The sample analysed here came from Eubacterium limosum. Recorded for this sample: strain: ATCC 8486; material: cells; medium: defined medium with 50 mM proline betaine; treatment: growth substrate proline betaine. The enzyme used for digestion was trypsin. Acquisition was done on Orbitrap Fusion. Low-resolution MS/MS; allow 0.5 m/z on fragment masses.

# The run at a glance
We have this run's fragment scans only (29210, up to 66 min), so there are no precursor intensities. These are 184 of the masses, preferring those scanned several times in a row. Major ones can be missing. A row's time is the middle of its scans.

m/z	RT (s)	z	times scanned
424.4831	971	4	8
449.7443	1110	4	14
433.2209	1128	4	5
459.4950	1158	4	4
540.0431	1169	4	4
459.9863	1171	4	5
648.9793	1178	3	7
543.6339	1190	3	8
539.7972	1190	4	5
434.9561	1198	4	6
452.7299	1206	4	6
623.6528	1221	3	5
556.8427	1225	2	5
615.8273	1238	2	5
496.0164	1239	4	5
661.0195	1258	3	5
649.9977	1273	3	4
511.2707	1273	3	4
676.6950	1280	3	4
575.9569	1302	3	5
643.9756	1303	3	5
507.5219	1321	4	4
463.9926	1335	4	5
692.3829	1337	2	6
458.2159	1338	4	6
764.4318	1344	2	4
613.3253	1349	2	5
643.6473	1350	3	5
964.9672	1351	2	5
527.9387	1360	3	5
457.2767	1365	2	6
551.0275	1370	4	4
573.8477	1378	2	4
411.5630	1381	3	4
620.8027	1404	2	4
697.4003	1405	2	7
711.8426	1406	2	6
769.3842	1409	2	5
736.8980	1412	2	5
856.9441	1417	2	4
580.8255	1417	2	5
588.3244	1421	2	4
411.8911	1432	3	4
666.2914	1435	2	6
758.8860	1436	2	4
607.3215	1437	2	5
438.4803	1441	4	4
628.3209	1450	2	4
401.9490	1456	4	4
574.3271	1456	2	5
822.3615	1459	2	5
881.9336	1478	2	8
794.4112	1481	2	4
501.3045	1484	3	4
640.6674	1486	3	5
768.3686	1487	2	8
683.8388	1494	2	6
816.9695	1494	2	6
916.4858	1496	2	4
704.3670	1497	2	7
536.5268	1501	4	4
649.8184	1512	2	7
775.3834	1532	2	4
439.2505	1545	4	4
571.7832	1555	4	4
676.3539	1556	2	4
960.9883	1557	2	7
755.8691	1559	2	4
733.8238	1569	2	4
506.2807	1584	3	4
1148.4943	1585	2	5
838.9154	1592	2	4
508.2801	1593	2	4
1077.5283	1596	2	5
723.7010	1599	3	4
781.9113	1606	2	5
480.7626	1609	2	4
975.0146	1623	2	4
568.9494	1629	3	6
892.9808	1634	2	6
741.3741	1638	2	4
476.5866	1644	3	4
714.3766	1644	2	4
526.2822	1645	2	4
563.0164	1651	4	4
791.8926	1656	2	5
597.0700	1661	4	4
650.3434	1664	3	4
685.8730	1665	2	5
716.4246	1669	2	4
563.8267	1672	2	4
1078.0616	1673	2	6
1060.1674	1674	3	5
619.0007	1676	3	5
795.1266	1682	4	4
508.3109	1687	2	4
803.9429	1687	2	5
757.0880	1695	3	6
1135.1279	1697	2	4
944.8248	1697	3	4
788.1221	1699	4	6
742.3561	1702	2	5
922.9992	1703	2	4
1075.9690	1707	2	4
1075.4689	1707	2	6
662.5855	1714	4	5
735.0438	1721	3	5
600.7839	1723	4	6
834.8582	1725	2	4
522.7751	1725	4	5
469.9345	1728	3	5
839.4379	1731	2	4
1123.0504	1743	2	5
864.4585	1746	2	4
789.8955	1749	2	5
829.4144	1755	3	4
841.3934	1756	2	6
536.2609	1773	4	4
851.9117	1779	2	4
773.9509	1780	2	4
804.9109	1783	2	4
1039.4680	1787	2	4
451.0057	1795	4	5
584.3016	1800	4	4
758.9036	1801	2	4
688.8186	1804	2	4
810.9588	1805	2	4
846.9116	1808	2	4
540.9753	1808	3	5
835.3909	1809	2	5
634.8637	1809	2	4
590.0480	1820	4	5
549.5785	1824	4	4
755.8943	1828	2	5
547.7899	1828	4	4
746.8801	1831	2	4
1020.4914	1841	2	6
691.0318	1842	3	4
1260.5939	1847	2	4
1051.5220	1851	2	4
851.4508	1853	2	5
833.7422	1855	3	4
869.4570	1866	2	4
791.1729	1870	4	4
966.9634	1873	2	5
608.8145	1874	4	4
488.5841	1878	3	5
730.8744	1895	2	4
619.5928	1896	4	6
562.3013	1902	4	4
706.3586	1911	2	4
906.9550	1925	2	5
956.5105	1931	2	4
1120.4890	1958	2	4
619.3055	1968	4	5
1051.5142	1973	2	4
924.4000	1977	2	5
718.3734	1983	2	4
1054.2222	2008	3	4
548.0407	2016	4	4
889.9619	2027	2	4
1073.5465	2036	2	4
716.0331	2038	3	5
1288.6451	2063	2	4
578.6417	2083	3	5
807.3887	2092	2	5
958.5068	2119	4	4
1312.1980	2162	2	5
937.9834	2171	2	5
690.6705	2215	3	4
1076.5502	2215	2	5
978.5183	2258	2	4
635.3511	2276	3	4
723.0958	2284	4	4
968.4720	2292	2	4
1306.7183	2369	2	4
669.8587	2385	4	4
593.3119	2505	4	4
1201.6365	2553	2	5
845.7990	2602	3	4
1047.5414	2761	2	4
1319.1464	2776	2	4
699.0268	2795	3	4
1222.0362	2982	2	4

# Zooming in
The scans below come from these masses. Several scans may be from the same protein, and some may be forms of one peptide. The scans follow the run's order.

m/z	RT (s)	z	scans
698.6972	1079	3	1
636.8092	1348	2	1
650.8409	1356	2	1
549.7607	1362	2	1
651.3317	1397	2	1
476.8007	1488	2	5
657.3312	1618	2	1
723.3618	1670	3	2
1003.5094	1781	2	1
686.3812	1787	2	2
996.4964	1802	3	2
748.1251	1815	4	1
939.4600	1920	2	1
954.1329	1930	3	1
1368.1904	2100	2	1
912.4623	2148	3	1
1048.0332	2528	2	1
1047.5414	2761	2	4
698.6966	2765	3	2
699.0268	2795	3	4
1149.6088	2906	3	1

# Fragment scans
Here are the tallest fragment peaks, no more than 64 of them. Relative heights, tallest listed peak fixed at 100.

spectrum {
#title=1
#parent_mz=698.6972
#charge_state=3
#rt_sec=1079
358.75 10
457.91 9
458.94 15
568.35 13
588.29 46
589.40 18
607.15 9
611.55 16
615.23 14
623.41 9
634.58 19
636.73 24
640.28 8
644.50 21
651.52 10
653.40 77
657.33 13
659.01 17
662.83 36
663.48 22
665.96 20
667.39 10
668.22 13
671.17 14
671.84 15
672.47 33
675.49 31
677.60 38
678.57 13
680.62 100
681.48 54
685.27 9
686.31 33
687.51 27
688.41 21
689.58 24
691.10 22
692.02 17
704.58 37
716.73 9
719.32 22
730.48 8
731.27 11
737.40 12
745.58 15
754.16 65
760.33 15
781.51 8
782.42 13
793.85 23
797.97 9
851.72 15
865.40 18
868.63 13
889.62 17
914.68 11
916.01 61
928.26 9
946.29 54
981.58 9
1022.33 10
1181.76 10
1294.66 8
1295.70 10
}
Peak assignments: b13^2 754.16, b17^2 946.29, y6 588.29, b12^2 704.58, b6 719.32, y6 isotope 589.40, b16^2 889.62, b14^2 or y8-H2O 782.42, y9 914.68, y12^2 607.15, y9^2 457.91, b11 1294.66
Potential peptides:
1. VFDDEIYNALNLVGDVLGK (0.90)

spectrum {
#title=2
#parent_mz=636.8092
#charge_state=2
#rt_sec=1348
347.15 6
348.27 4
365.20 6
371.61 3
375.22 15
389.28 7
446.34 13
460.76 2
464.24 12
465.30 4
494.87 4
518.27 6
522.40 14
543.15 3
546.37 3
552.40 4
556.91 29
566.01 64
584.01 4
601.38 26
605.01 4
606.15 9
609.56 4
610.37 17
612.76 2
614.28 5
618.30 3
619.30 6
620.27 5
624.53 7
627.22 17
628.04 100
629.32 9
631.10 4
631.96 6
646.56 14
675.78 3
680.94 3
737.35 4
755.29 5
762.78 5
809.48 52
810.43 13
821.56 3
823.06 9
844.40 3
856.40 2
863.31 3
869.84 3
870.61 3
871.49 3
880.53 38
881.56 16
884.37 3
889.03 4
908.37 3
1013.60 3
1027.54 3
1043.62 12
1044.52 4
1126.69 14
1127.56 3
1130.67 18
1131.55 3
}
Peak assignments: p-H2O^2 628.04, y9^2 566.01, y6 809.48, y7 880.53, y9-H2O^2 556.91, y10^2 601.38, y9 1130.67, b6 627.22, y7 isotope 881.56, b4-H2O 375.22, y5 646.56, y8^2 522.40, b10 1126.69, y6 isotope 810.43, b5-H2O 446.34, b5 464.24, y8 1043.62, y5-NH3 629.32, y3 389.28, y4 518.27, a4 365.20, b5 isotope 465.30, y8 isotope 1044.52, b7-H2O 737.35, y9 isotope 1131.55, b9 1013.60, b10 isotope 1127.56, b8 884.37
Potential peptides:
1. AASYAYQEELK (0.99)

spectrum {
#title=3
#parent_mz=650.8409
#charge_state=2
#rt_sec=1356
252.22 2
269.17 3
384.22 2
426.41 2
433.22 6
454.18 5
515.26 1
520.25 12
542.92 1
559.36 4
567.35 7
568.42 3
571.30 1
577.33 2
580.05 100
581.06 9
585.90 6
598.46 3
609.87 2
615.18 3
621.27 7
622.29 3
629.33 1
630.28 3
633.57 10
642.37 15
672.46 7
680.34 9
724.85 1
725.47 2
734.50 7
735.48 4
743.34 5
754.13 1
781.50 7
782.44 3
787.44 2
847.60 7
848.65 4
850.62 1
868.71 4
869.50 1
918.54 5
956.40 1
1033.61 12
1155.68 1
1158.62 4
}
Peak assignments: y11^2 580.05, y5 520.25, b7 680.34, b8 781.50, y8 847.60, y6 621.27, b6 567.35, y7 734.50, y4 433.22, b5 454.18, y8 isotope 848.65, y7 isotope 735.48, y11 1158.62, b8 isotope 782.44, y6 isotope 622.29, b6 isotope 568.42
Potential peptides:
1. AAPDVIITSNDGK (0.99)

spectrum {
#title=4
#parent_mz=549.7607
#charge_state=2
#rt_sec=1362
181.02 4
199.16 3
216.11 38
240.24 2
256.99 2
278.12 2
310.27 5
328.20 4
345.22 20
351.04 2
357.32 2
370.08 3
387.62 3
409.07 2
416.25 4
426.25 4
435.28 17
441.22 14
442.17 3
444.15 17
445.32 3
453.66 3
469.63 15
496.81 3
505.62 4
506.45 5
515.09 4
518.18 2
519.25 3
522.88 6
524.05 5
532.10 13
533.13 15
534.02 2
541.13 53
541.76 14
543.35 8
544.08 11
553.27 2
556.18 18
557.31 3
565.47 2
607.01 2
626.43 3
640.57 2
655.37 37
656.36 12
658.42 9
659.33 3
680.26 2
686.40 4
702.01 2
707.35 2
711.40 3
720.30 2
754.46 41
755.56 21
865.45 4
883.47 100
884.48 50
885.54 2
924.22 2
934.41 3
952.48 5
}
Peak assignments: y7 883.47, p-H2O^2 541.13, y7 isotope 884.48, y6 754.46, b2 216.11, y5 655.37, y6 isotope 755.56, b3 345.22, y4 556.18, b4 444.15, y3 441.22, y5 isotope 656.36, b6 658.42, b5 543.35, b8 952.48, a4 416.25, b3-NH3 328.20, b4-H2O 426.25, y7-H2O 865.45, b4 isotope 445.32, b6 isotope 659.33, b2-NH3 199.16, y4 isotope 557.31, y3 isotope 442.17, b8-H2O 934.41, y2 278.12
Potential peptides:
1. SQEVVDYMK (0.99)

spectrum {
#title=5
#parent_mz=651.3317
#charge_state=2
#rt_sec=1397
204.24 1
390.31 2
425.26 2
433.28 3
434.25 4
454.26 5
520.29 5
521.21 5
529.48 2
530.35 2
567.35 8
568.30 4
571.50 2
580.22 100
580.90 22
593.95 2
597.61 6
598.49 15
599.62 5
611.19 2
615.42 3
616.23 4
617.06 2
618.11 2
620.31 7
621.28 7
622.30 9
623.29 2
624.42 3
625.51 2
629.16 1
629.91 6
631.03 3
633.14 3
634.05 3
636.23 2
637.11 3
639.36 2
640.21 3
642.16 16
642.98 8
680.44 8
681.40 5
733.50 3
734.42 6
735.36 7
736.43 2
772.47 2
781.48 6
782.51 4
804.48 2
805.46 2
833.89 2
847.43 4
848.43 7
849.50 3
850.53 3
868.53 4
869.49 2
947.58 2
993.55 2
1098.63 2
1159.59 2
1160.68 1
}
Compared with scan 3, the neutral mass is about 0.98 Da heavier. Recurring here: scan 3's b5, b6, b7, b8 and y11^2.
Peak assignments: y11^2 580.22, p-H2O^2 642.16, y6 622.30, b7 680.44, b6 567.35, y7 735.36, y8 848.43, b8 781.48, b5 454.26, y5 521.21, b9 868.53, y4 434.25, b8 isotope 782.51, b6 isotope 568.30, y8 isotope 849.50, y7 isotope 736.43, b9 isotope 869.49, y6 isotope 623.29
Potential peptides:
1. AAPDVIITSN(+0.98)DGK (0.95)

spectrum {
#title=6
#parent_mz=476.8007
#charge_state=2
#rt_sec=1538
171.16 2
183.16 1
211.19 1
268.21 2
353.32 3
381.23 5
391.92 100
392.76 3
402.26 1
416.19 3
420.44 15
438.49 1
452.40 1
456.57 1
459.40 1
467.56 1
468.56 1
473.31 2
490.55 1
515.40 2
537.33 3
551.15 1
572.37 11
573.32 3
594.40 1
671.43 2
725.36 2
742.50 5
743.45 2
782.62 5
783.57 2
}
Peak assignments: y8^2 391.92, b5-H2O 420.44, y6 572.37, y8 782.62, b4 381.23, y6 isotope 573.32, y4 416.19, b6 537.33, a4 353.32, b3 268.21, y8 isotope 783.57, b7 594.40
Potential peptides:
1. VAPLGVGALR (0.99)

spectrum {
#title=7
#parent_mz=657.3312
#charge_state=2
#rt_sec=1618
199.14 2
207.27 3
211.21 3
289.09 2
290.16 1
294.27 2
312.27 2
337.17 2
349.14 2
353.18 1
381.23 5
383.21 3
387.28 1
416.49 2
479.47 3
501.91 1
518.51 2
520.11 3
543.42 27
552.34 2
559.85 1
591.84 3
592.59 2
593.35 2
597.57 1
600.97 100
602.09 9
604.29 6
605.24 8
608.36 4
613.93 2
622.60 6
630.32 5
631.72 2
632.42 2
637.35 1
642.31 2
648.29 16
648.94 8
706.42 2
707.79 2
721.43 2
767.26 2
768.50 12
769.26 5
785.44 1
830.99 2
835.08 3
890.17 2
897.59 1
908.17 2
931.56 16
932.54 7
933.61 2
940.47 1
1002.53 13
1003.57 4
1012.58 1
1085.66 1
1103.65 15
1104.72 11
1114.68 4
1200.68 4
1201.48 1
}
Peak assignments: y11^2 600.97, y10-H2O^2 543.42, y8 931.56, p-H2O^2 648.29, y10 1103.65, y9 1002.53, y7 768.50, y10 isotope 1104.72, y8 isotope 932.54, y3 381.23, y6 608.36, y11 1200.68, y9 isotope 1003.57, b4 383.21, b2 211.21, y10^2 552.34, b3 312.27, b6 706.42
Potential peptides:
1. IPTAYC(+57.02)GAVSFK (0.99)

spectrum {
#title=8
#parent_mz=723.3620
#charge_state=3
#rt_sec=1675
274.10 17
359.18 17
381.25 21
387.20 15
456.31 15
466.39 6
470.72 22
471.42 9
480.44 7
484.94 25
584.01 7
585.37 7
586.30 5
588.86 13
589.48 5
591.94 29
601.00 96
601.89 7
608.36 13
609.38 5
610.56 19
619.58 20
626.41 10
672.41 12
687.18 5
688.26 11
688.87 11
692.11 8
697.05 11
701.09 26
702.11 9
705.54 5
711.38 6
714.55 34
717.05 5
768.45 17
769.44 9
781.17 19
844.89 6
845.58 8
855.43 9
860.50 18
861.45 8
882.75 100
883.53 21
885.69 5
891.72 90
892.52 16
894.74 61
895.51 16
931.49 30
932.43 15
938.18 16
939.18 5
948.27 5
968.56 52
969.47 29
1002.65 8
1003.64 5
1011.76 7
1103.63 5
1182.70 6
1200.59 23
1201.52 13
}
Against scan 7, the neutral mass is about 854.42 Da heavier. Recurring here: that scan's y3, y6, y7, y8, y10, y11 and y11^2.
Peak assignments: y11^2 601.00, y16^2 891.72, b17^2 894.74, b9 968.56, y8 931.49, b9 isotope 969.47, y11-H2O^2 591.94, b13^2 701.09, b9^2 484.94, y11 1200.59, y3 381.25, b12^2 619.58, b14^2 781.17, b12-H2O^2 610.56, a4 359.18, y7 768.45, b3 274.10, b18^2 938.18, a5 456.31, y8 isotope 932.43, b4 387.20, y11 isotope 1201.52, y6 608.36, b8 855.43, y7 isotope 769.44, b13-H2O^2 692.11, b11^2 584.01, b19^2 1011.76, y4 480.44, y11-H2O 1182.70, b16^2 844.89, y10 1103.63, y6 isotope 609.38, y17^2 948.27
Potential peptides:
1. TGDIPQDKIPTAYC(+57.02)GAVSFK (0.99)

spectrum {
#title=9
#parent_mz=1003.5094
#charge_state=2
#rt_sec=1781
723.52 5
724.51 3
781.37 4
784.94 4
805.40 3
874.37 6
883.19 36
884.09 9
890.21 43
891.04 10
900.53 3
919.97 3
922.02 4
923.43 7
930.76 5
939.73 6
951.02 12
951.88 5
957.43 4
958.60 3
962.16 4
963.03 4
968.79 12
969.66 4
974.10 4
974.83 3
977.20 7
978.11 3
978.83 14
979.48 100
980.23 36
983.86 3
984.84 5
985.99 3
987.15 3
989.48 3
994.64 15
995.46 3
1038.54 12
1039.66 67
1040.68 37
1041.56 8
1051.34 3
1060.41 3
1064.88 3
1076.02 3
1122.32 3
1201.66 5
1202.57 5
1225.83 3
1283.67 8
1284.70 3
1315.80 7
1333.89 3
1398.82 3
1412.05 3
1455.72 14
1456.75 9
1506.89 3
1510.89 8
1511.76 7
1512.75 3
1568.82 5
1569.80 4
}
Peak assignments: y16^2 883.19, p-H2O^2 994.64, y13 1455.72, y8 1038.54, b10 968.79, y13 isotope 1456.75, y11 1283.67, y7-H2O 923.43, y14 1568.82, b7 723.52, y14 isotope 1569.80, b10 isotope 969.66, y11 isotope 1284.70, y12 1398.82, b7 isotope 724.51
Potential peptides:
1. KLPVIGDSGTPYEEELMK (0.90)

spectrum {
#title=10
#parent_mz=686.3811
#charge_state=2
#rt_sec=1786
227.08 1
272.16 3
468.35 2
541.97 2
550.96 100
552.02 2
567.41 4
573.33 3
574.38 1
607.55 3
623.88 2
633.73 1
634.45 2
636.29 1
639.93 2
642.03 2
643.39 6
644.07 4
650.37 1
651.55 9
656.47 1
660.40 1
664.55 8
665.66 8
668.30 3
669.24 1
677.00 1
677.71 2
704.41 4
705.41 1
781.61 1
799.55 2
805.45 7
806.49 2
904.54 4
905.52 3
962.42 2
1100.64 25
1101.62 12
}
Peak assignments: y10^2 550.96, y10 1100.64, y10 isotope 1101.62, y7 805.45, y8 904.54, y6 704.41, b6 567.41, y5 573.33, y11^2 607.55, b7 668.30, b3 272.16, y8 isotope 905.52, b8 799.55, y7 isotope 806.49, y5 isotope 574.38, b7 isotope 669.24, y6 isotope 705.41
Potential peptides:
1. TGIPVVTMPITDK (0.99)

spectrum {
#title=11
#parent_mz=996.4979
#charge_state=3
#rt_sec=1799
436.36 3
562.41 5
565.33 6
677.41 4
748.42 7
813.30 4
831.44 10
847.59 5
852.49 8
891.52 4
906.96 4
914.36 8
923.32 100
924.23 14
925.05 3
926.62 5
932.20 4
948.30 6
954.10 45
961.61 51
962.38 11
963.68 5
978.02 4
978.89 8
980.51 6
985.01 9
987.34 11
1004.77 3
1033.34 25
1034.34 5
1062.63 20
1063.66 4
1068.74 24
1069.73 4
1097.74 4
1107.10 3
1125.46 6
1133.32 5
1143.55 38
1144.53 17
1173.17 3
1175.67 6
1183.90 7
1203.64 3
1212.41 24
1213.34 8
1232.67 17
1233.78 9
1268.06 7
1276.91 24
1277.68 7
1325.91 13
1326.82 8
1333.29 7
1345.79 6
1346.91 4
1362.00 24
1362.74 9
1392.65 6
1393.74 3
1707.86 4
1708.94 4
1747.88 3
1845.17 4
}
Peak assignments: y18^2 923.32, y9 961.61, y28^3 954.10, b12 1143.55, y20^2 1033.34, y21^2 1068.74, y25^2 1276.91, y24^2 1212.41, y27^2 1362.00, y10 1062.63, y12 1232.67, b12 isotope 1144.53, y12 isotope 1233.78, y18-H2O^2 or y18-NH3^2 914.36, b9 852.49, y7 748.42, y26^2 1333.29, y23^2 1183.90, b12-H2O 1125.46, b6 565.33, y13 1345.79, b11 980.51, y11 1175.67, y22^2 1133.32, y8 847.59, b20^2 963.68, y5 562.41, y13 isotope 1346.91, y18 1845.17, y6 677.41, b19^2 906.96, y10 isotope 1063.66, b5 436.36, y19^2 1004.77, y17 1747.88
Potential peptides:
1. GAHGIEGTEAGYPPFSALGITNVADETGKK (0.99)

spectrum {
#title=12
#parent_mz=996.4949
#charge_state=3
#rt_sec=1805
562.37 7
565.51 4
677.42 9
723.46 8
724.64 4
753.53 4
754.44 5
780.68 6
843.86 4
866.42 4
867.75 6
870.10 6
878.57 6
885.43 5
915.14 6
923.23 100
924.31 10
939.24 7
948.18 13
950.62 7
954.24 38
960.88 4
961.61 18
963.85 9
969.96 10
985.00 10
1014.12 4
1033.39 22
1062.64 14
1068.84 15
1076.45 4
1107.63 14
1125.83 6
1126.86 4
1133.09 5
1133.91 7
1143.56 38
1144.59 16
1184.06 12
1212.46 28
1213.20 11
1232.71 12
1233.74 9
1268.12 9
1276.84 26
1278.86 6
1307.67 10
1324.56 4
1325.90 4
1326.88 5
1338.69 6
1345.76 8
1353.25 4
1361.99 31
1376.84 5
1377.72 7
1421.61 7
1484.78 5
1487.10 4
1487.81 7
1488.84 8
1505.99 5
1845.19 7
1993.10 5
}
Same precursor as scan 11 and at about the same time. Recurring here: that scan's y20^2, y21^2, y22^2, y23^2, y24^2, y25^2, y27^2 and y28^3.
Peak assignments: y18^2 923.23, y28^3 954.24, b12 1143.56, y27^2 1361.99, y24^2 1212.46, y25^2 1276.84, y20^2 1033.39, y9 961.61, b12 isotope 1144.59, y21^2 1068.84, y10 1062.64, b29^3 or y28-H2O^3 948.18, y23^2 1184.06, y12 1232.71, b20^2 963.85, y12 isotope 1233.74, y25-NH3^2 or y25-H2O^2 1268.12, y6 677.42, y13 1345.76, b8 723.46, y5 562.37, b18^2 878.57, b15 1484.78, y22^2 1133.09, b21^2 1014.12, b8 isotope 724.64
Potential peptides:
1. GAHGIEGTEAGYPPFSALGITNVADETGKK (0.99)

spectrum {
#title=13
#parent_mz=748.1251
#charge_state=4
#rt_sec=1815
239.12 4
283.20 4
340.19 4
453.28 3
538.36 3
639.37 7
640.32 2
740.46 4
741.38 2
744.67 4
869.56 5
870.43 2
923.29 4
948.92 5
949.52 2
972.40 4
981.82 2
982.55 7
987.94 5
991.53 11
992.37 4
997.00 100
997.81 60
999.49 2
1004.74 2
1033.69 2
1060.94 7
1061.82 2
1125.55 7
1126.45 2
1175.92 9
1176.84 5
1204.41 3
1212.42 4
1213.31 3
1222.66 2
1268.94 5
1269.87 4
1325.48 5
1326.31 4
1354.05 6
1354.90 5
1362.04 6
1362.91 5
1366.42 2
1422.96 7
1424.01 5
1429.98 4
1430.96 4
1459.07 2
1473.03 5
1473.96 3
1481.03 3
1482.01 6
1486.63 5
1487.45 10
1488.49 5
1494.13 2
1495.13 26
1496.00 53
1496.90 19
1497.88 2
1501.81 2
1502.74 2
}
Peak assignments: no assignments
Potential peptides: none found

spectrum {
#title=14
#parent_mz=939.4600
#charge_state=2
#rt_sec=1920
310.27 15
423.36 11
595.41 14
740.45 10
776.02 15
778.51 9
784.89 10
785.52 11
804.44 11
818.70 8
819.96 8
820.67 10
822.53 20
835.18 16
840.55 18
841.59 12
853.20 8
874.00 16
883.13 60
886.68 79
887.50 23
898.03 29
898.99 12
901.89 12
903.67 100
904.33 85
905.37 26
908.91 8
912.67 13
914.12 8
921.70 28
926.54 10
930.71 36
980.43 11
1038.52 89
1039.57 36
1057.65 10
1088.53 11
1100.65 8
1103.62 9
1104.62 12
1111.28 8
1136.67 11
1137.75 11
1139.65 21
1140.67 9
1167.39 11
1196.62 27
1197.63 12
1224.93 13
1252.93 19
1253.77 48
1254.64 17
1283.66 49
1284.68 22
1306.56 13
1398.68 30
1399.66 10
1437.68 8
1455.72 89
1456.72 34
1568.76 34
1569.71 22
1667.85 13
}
Compared with scan 9, this peptide measures about 128.10 Da lighter. The peaks in common include scan 9's y8, y11, y12, y13, y14 and y16^2. Moved by the same mass: that scan's b7 to 595.41 (b6 here), b10 to 840.55 (b9 here).
Peak assignments: y13 1455.72, y8 1038.52, y16^2 883.13, y11 1283.66, y8 isotope 1039.57, p-H2O^2 930.71, y14 1568.76, y13 isotope 1456.72, y12 1398.68, y10 1196.62, y14 isotope 1569.71, y11 isotope 1284.68, y9 1139.65, b9-H2O 822.53, b9 840.55, y16-H2O^2 874.00, b3 310.27, y14-H2O^2 776.02, b6 595.41, y15 1667.85, b9 isotope 841.59, y10 isotope 1197.63, b4 423.36, y14^2 784.89, y12 isotope 1399.66, y6 778.51, y9 isotope 1140.67, b11 1100.65, y13-H2O 1437.68
Potential peptides:
1. LPVIGDSGTPYEEELMK (0.99)

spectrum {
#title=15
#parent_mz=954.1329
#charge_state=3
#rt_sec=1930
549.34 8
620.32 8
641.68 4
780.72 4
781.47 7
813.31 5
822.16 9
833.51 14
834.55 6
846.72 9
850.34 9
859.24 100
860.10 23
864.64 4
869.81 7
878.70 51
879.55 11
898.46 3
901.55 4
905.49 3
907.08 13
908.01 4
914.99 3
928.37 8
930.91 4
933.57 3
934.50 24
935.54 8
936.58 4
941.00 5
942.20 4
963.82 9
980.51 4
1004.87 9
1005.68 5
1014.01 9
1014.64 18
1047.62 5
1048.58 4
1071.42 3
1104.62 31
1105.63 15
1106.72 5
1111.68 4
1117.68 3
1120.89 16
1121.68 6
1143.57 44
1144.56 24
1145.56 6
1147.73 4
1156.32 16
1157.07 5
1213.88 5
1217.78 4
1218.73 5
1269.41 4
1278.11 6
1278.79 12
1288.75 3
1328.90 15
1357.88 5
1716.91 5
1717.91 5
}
Peak assignments: y17^2 859.24, b18^2 878.70, b12 1143.57, y11 1104.62, b12 isotope 1144.56, y9 934.50, b23^2 1120.89, b24^2 1156.32, y11 isotope 1105.63, b27^2 1328.90, y8 833.51, b19^2 907.08, b21^2 1014.01, b17^2 822.16, y20^2 1004.87, b20^2 963.82, y17-H2O^2 or y17-NH3^2 850.34, y6 620.32, y5 549.34, y9 isotope 935.54, b26^2 1278.11, y8 isotope 834.55, b25^2 1213.88, y17 isotope 1717.91, y17 1716.91, y10 1047.62, y12 1217.78, y10 isotope 1048.58, b11 980.51, y13 1288.75, b10-H2O 905.49
Potential peptides:
1. GAHGIEGTEAGYPPFSALGITNVADETGK selected as M+1 (0.98)

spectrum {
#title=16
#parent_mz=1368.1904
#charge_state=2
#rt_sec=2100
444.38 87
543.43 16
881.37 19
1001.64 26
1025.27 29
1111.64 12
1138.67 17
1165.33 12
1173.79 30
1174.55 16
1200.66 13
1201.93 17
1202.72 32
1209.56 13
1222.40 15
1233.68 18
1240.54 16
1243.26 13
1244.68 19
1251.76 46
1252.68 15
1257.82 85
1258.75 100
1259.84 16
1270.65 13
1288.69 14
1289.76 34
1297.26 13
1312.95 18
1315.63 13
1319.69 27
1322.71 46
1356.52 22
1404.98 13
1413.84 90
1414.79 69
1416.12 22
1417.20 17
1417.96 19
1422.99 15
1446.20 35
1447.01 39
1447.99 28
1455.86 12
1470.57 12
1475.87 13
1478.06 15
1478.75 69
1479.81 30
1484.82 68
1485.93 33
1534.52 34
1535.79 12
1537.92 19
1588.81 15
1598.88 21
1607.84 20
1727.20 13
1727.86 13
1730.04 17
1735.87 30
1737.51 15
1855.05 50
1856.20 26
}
Peak assignments: y13 1413.84, y4 444.38, y11 1257.82, b14 1478.75, y13 isotope 1414.79, y14 1484.82, y17 1855.05, b12 1322.71, b11 1251.76, y14 isotope 1485.93, y22^2 1173.79, b14 isotope 1479.81, b16 1735.87, y17 isotope 1856.20, b15 1607.84, b8 881.37, b11-H2O 1233.68, b10 1138.67, y5 543.43, b11 isotope 1252.68, y10-NH3 1111.64
Potential peptides:
1. YILYDGGVEQLAGVEQNDLDVPVTK (0.90)

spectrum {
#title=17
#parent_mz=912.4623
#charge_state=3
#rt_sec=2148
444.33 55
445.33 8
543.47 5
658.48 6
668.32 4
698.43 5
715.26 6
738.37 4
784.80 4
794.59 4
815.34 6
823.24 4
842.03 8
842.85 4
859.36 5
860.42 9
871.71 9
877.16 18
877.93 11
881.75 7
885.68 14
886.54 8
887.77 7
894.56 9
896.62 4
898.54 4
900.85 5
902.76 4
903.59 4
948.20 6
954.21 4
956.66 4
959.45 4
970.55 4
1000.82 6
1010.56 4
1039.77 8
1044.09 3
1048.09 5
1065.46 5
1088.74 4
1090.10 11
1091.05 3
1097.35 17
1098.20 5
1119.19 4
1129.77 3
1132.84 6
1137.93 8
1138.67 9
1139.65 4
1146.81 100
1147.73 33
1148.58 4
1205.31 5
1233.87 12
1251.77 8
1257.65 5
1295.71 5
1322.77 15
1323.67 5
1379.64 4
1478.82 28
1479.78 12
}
Same neutral mass as scan 16, at another charge. Recurring here: scan 16's b10, b11, b12, b14, y4, y5 and y11.
Peak assignments: b21^2 1146.81, y4 444.33, b14 1478.82, b20^2 1097.35, b12 1322.77, b14 isotope 1479.78, b10 1138.67, y4 isotope 445.33, b11 1251.77, b21-H2O^2 1137.93, b19^2 1039.77, y6 658.48, b12 isotope 1323.67, y5 543.47, y11 1257.65, b9 1010.56, b10 isotope 1139.65, b5 668.32
Potential peptides:
1. YILYDGGVEQLAGVEQNDLDVPVTK (0.99)

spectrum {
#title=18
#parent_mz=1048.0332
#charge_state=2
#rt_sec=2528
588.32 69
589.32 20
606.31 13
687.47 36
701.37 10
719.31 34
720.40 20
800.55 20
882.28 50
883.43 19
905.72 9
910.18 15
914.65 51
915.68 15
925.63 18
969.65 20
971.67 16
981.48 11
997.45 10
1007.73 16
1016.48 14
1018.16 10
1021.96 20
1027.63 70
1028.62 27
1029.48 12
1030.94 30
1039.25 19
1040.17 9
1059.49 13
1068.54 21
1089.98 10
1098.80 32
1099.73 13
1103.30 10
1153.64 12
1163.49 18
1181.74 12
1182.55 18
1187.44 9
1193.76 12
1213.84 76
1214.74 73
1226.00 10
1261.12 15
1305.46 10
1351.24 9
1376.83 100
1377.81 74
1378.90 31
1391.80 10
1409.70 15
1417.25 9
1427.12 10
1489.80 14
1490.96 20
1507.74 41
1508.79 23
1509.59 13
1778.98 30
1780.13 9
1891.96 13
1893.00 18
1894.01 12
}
Compared with scan 1, this peptide measures about 0.98 Da heavier. The peaks in common include scan 1's b6, y6 and y9.
Peak assignments: y13 1376.83, y12 1213.84, y13 isotope 1377.81, y12 isotope 1214.74, y10 1027.63, y6 588.32, y9 914.65, b7 882.28, b13 1507.74, y7 687.47, b6 719.31, y11 1098.80, b16 1778.98, y10 isotope 1028.62, b13 isotope 1508.79, b9 1068.54, y6 isotope 589.32, y8 800.55, b6 isotope 720.40, b7 isotope 883.43, p-H2O^2 1039.25, b17 isotope 1893.00, b10-H2O 1163.49, y9 isotope 915.68, y14 or b13-H2O 1489.80, y11 isotope 1099.73, b5 606.31, b17 1891.96, b10 1181.74, a10 1153.64, b12-NH3 1391.80, b6-H2O 701.37, b8 997.45, b16 isotope 1780.13
Potential peptides:
1. VFDDEIYN(+0.98)ALNLVGDVLGK (0.98)

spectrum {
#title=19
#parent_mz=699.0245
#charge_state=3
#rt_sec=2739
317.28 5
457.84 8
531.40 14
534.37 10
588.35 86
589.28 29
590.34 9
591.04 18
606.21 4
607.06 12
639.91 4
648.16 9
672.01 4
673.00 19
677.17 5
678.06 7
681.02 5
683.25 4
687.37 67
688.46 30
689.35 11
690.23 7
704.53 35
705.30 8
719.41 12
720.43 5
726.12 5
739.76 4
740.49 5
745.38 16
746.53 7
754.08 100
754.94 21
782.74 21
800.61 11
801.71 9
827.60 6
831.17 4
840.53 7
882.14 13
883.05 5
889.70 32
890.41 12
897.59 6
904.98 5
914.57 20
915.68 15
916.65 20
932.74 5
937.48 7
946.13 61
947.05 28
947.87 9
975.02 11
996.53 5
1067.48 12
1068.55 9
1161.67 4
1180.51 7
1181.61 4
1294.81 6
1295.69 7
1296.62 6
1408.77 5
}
Same neutral mass as scan 18, at another charge, but 4 min later. A modification may sit on another residue here, which would move the fragments between the two sites. Recurring here: that scan's b5, b6, y6, y7 and y8.
Peak assignments: b13^2 754.08, y6 588.35, y7 687.37, b17^2 946.13, b12^2 704.53, b16^2 889.70, y7 isotope 688.46, y6 isotope 589.28, b10^2 591.04, y14^2 or b13-H2O^2 745.38, y5 531.40, b9 1067.48, b6 719.41, y8 800.61, b18^2 975.02, b9^2 534.37, b9 isotope 1068.55, b11^2 648.16, b10 1180.51, b17-H2O^2 937.48, b11 1295.69, b15^2 840.53, y9-H2O 897.59, b11 isotope 1296.62, b6 isotope 720.43, b12 1408.77, y3 317.28, b8 996.53, b5 606.21, b10 isotope 1181.61
Potential peptides:
1. VFDDEIYNALN(+0.98)LVGDVLGK (0.80)
2. VFDDEIYN(+0.98)ALNLVGDVLGK (0.10)

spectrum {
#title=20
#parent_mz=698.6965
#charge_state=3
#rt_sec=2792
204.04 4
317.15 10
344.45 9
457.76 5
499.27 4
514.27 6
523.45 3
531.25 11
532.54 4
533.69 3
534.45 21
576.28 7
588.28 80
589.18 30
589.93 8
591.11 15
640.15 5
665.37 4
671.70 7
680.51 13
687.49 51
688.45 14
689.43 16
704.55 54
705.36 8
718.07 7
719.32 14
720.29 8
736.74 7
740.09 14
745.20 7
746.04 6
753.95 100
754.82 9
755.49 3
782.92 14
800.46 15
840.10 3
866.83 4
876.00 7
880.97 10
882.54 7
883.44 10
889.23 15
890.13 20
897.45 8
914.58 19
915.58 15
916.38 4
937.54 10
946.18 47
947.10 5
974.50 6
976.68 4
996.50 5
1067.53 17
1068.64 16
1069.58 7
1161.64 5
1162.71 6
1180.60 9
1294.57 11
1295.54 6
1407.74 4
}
Same precursor as scan 1, but 29 min later. Shared peaks include scan 1's b11, b12^2, b13^2, b16^2, b17^2, y6, y9 and y9^2.
Peak assignments: b13^2 753.95, y6 588.28, b12^2 704.55, y7 687.49, b17^2 946.18, y6 isotope 589.18, b9^2 534.45, y9 914.58, b9 1067.53, y8 800.46, b16^2 889.23, b10^2 591.11, b6 719.32, b11 1294.57, y5 531.25, y3 317.15, b10 1180.60, y7^2 344.45, b6 isotope 720.29, y9-NH3 897.45, b18^2 974.50, b11 isotope 1295.54, y9^2 457.76, b8 996.50, b12 1407.74, y2 204.04, y16^2 866.83, b15^2 840.10
Potential peptides:
1. VFDDEIYNALNLVGDVLGK (0.99)

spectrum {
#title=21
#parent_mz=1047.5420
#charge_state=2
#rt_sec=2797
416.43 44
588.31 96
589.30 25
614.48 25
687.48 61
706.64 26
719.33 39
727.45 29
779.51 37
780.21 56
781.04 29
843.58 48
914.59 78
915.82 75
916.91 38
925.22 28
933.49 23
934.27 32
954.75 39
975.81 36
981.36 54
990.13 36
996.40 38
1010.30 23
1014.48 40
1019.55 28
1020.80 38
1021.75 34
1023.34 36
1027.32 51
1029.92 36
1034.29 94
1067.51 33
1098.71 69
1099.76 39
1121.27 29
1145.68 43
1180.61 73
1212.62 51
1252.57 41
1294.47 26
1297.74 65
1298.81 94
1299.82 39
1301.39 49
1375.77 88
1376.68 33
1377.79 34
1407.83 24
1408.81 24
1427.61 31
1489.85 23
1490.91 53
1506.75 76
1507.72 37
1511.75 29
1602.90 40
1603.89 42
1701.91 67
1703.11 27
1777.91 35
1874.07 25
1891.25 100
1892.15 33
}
The same neutral mass as scan 1, at another charge, but 29 min later. Recurring here: scan 1's b6, b11, y6 and y9.
Peak assignments: y6 588.31, y13 1375.77, y9 914.59, b13 1506.75, b10 1180.61, y11 1098.71, y7 687.48, y12 1212.62, y4 416.43, y11 isotope 1099.76, b6 719.33, b8 996.40, b13 isotope 1507.72, b16 1777.91, y13 isotope 1376.68, b9 1067.51, b11 1294.47, y6 isotope 589.30, b17-NH3 1874.07, b12 1407.83, b12 isotope 1408.81, b13-NH3 1489.85
Potential peptides:
1. VFDDEIYNALNLVGDVLGK (0.99)

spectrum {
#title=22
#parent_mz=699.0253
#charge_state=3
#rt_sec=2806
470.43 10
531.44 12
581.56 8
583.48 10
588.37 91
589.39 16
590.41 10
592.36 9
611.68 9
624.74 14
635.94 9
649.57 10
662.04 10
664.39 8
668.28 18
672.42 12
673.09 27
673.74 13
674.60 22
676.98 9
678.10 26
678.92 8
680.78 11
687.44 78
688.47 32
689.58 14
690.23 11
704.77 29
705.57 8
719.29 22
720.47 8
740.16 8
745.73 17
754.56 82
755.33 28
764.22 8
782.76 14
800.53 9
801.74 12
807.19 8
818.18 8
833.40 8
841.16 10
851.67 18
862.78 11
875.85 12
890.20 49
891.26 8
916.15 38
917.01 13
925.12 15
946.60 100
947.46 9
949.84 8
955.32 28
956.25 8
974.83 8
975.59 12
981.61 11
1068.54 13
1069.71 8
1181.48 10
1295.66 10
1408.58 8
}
The same neutral mass as scan 18, at another charge, but 5 min later. The peaks in common include scan 18's b6, b9, b10, y6, y7 and y8.
Peak assignments: b17^2 946.60, y6 588.37, b13^2 754.56, y7 687.44, b16^2 890.20, y17-H2O^2 916.15, y7 isotope 688.47, b12^2 704.77, b6 719.29, y14^2 or b13-H2O^2 745.73, y6 isotope 589.39, y17^2 925.12, b9 1068.54, y5 531.44, b11 1295.66, b10 1181.48, y8 800.53, b12 1408.58, b9 isotope 1069.71, b6 isotope 720.47, b18^2 974.83
Potential peptides:
1. VFDDEIYN(+0.98)ALNLVGDVLGK (0.90)

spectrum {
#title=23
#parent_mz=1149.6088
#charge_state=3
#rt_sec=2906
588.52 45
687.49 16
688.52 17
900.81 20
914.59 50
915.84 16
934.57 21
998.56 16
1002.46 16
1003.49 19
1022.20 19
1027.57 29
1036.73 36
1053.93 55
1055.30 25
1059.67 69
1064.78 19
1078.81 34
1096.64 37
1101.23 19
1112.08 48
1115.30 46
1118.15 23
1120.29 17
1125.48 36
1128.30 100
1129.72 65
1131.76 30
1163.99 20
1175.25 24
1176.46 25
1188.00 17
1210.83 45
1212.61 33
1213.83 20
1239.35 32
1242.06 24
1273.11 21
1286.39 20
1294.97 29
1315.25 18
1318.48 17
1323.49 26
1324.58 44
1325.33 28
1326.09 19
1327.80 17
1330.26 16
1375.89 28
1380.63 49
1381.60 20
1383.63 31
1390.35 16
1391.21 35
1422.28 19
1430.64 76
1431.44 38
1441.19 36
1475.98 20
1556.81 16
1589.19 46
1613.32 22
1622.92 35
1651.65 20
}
Against scan 1, the neutral mass is about 1352.73 Da heavier. Recurring here: that scan's y6 and y9. Moved by the same mass, divided by the ion's charge: that scan's b12^2 to 1380.63 (b25^2 here), b13^2 to 1430.64 (b26^2 here).
Peak assignments: b26^2 1430.64, y29^3 1059.67, y9 914.59, b25^2 1380.63, y20^2 1112.08, b22^2 1210.83, y6 588.52, b24^2 or y24^2 1324.58, b19^2 1036.73, y26^2 1441.19, y12 1212.61, y10 1027.57, y13 1375.89, b21^2 1175.25, b20^2 1118.15, b24-H2O^2 1315.25, y13^2 688.52, b29-H2O^2 1556.81, y25^2 1390.35, y7 687.49
Potential peptides:
1. TGIPVVTMPITDKVFDDEIYNALNLVGDVLGK (0.90)

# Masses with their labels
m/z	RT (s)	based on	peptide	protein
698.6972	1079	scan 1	VFDDEIYNALNLVGDVLGK	Iron ABC transporter substrate-binding protein (A0ABT5UNB2)
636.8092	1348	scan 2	AASYAYQEELK	Iron ABC transporter substrate-binding protein (A0ABT5UNB2)
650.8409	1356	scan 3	AAPDVIITSNDGK	Iron ABC transporter substrate-binding protein (A0ABT5UNB2)
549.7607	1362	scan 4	SQEVVDYMK	Iron ABC transporter substrate-binding protein (A0ABT5UNB2)
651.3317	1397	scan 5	AAPDVIITSN(+0.98)DGK	Iron ABC transporter substrate-binding protein (A0ABT5UNB2)
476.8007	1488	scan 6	VAPLGVGALR	Iron ABC transporter substrate-binding protein (A0ABT5UNB2)
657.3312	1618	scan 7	IPTAYC(+57.02)GAVSFK	Iron ABC transporter substrate-binding protein (A0ABT5UNB2)
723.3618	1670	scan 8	TGDIPQDKIPTAYC(+57.02)GAVSFK	Iron ABC transporter substrate-binding protein (A0ABT5UNB2)
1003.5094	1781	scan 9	KLPVIGDSGTPYEEELMK	Iron ABC transporter substrate-binding protein (A0ABT5UNB2)
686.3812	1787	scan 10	TGIPVVTMPITDK	Iron ABC transporter substrate-binding protein (A0ABT5UNB2)
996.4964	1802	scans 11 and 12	GAHGIEGTEAGYPPFSALGITNVADETGKK	Iron ABC transporter substrate-binding protein (A0ABT5UNB2)
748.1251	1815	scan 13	not assigned	-
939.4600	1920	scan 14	LPVIGDSGTPYEEELMK	Iron ABC transporter substrate-binding protein (A0ABT5UNB2)
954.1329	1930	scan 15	GAHGIEGTEAGYPPFSALGITNVADETGK selected as M+1	Iron ABC transporter substrate-binding protein (A0ABT5UNB2)
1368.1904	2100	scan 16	YILYDGGVEQLAGVEQNDLDVPVTK	Iron ABC transporter substrate-binding protein (A0ABT5UNB2)
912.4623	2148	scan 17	YILYDGGVEQLAGVEQNDLDVPVTK	Iron ABC transporter substrate-binding protein (A0ABT5UNB2)
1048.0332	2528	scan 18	VFDDEIYN(+0.98)ALNLVGDVLGK	Iron ABC transporter substrate-binding protein (A0ABT5UNB2)
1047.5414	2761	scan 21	VFDDEIYNALNLVGDVLGK	Iron ABC transporter substrate-binding protein (A0ABT5UNB2)
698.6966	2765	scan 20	VFDDEIYNALNLVGDVLGK	Iron ABC transporter substrate-binding protein (A0ABT5UNB2)
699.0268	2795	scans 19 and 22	VFDDEIYN(+0.98)ALNLVGDVLGK	Iron ABC transporter substrate-binding protein (A0ABT5UNB2)
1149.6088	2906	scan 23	TGIPVVTMPITDKVFDDEIYNALNLVGDVLGK	Iron ABC transporter substrate-binding protein (A0ABT5UNB2)

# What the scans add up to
- Scans 1, 2, 3, 4, 5, 6, 7, 8, 9, 10, 11, 12, 14, 15, 16, 17, 18, 19, 20, 21, 22 and 23: 14 peptides of Iron ABC transporter substrate-binding protein (PTZ04_09190, A0ABT5UNB2). These scans cover residues 57-133, 142-173, 177-185 and 195-244 of its 365 residues.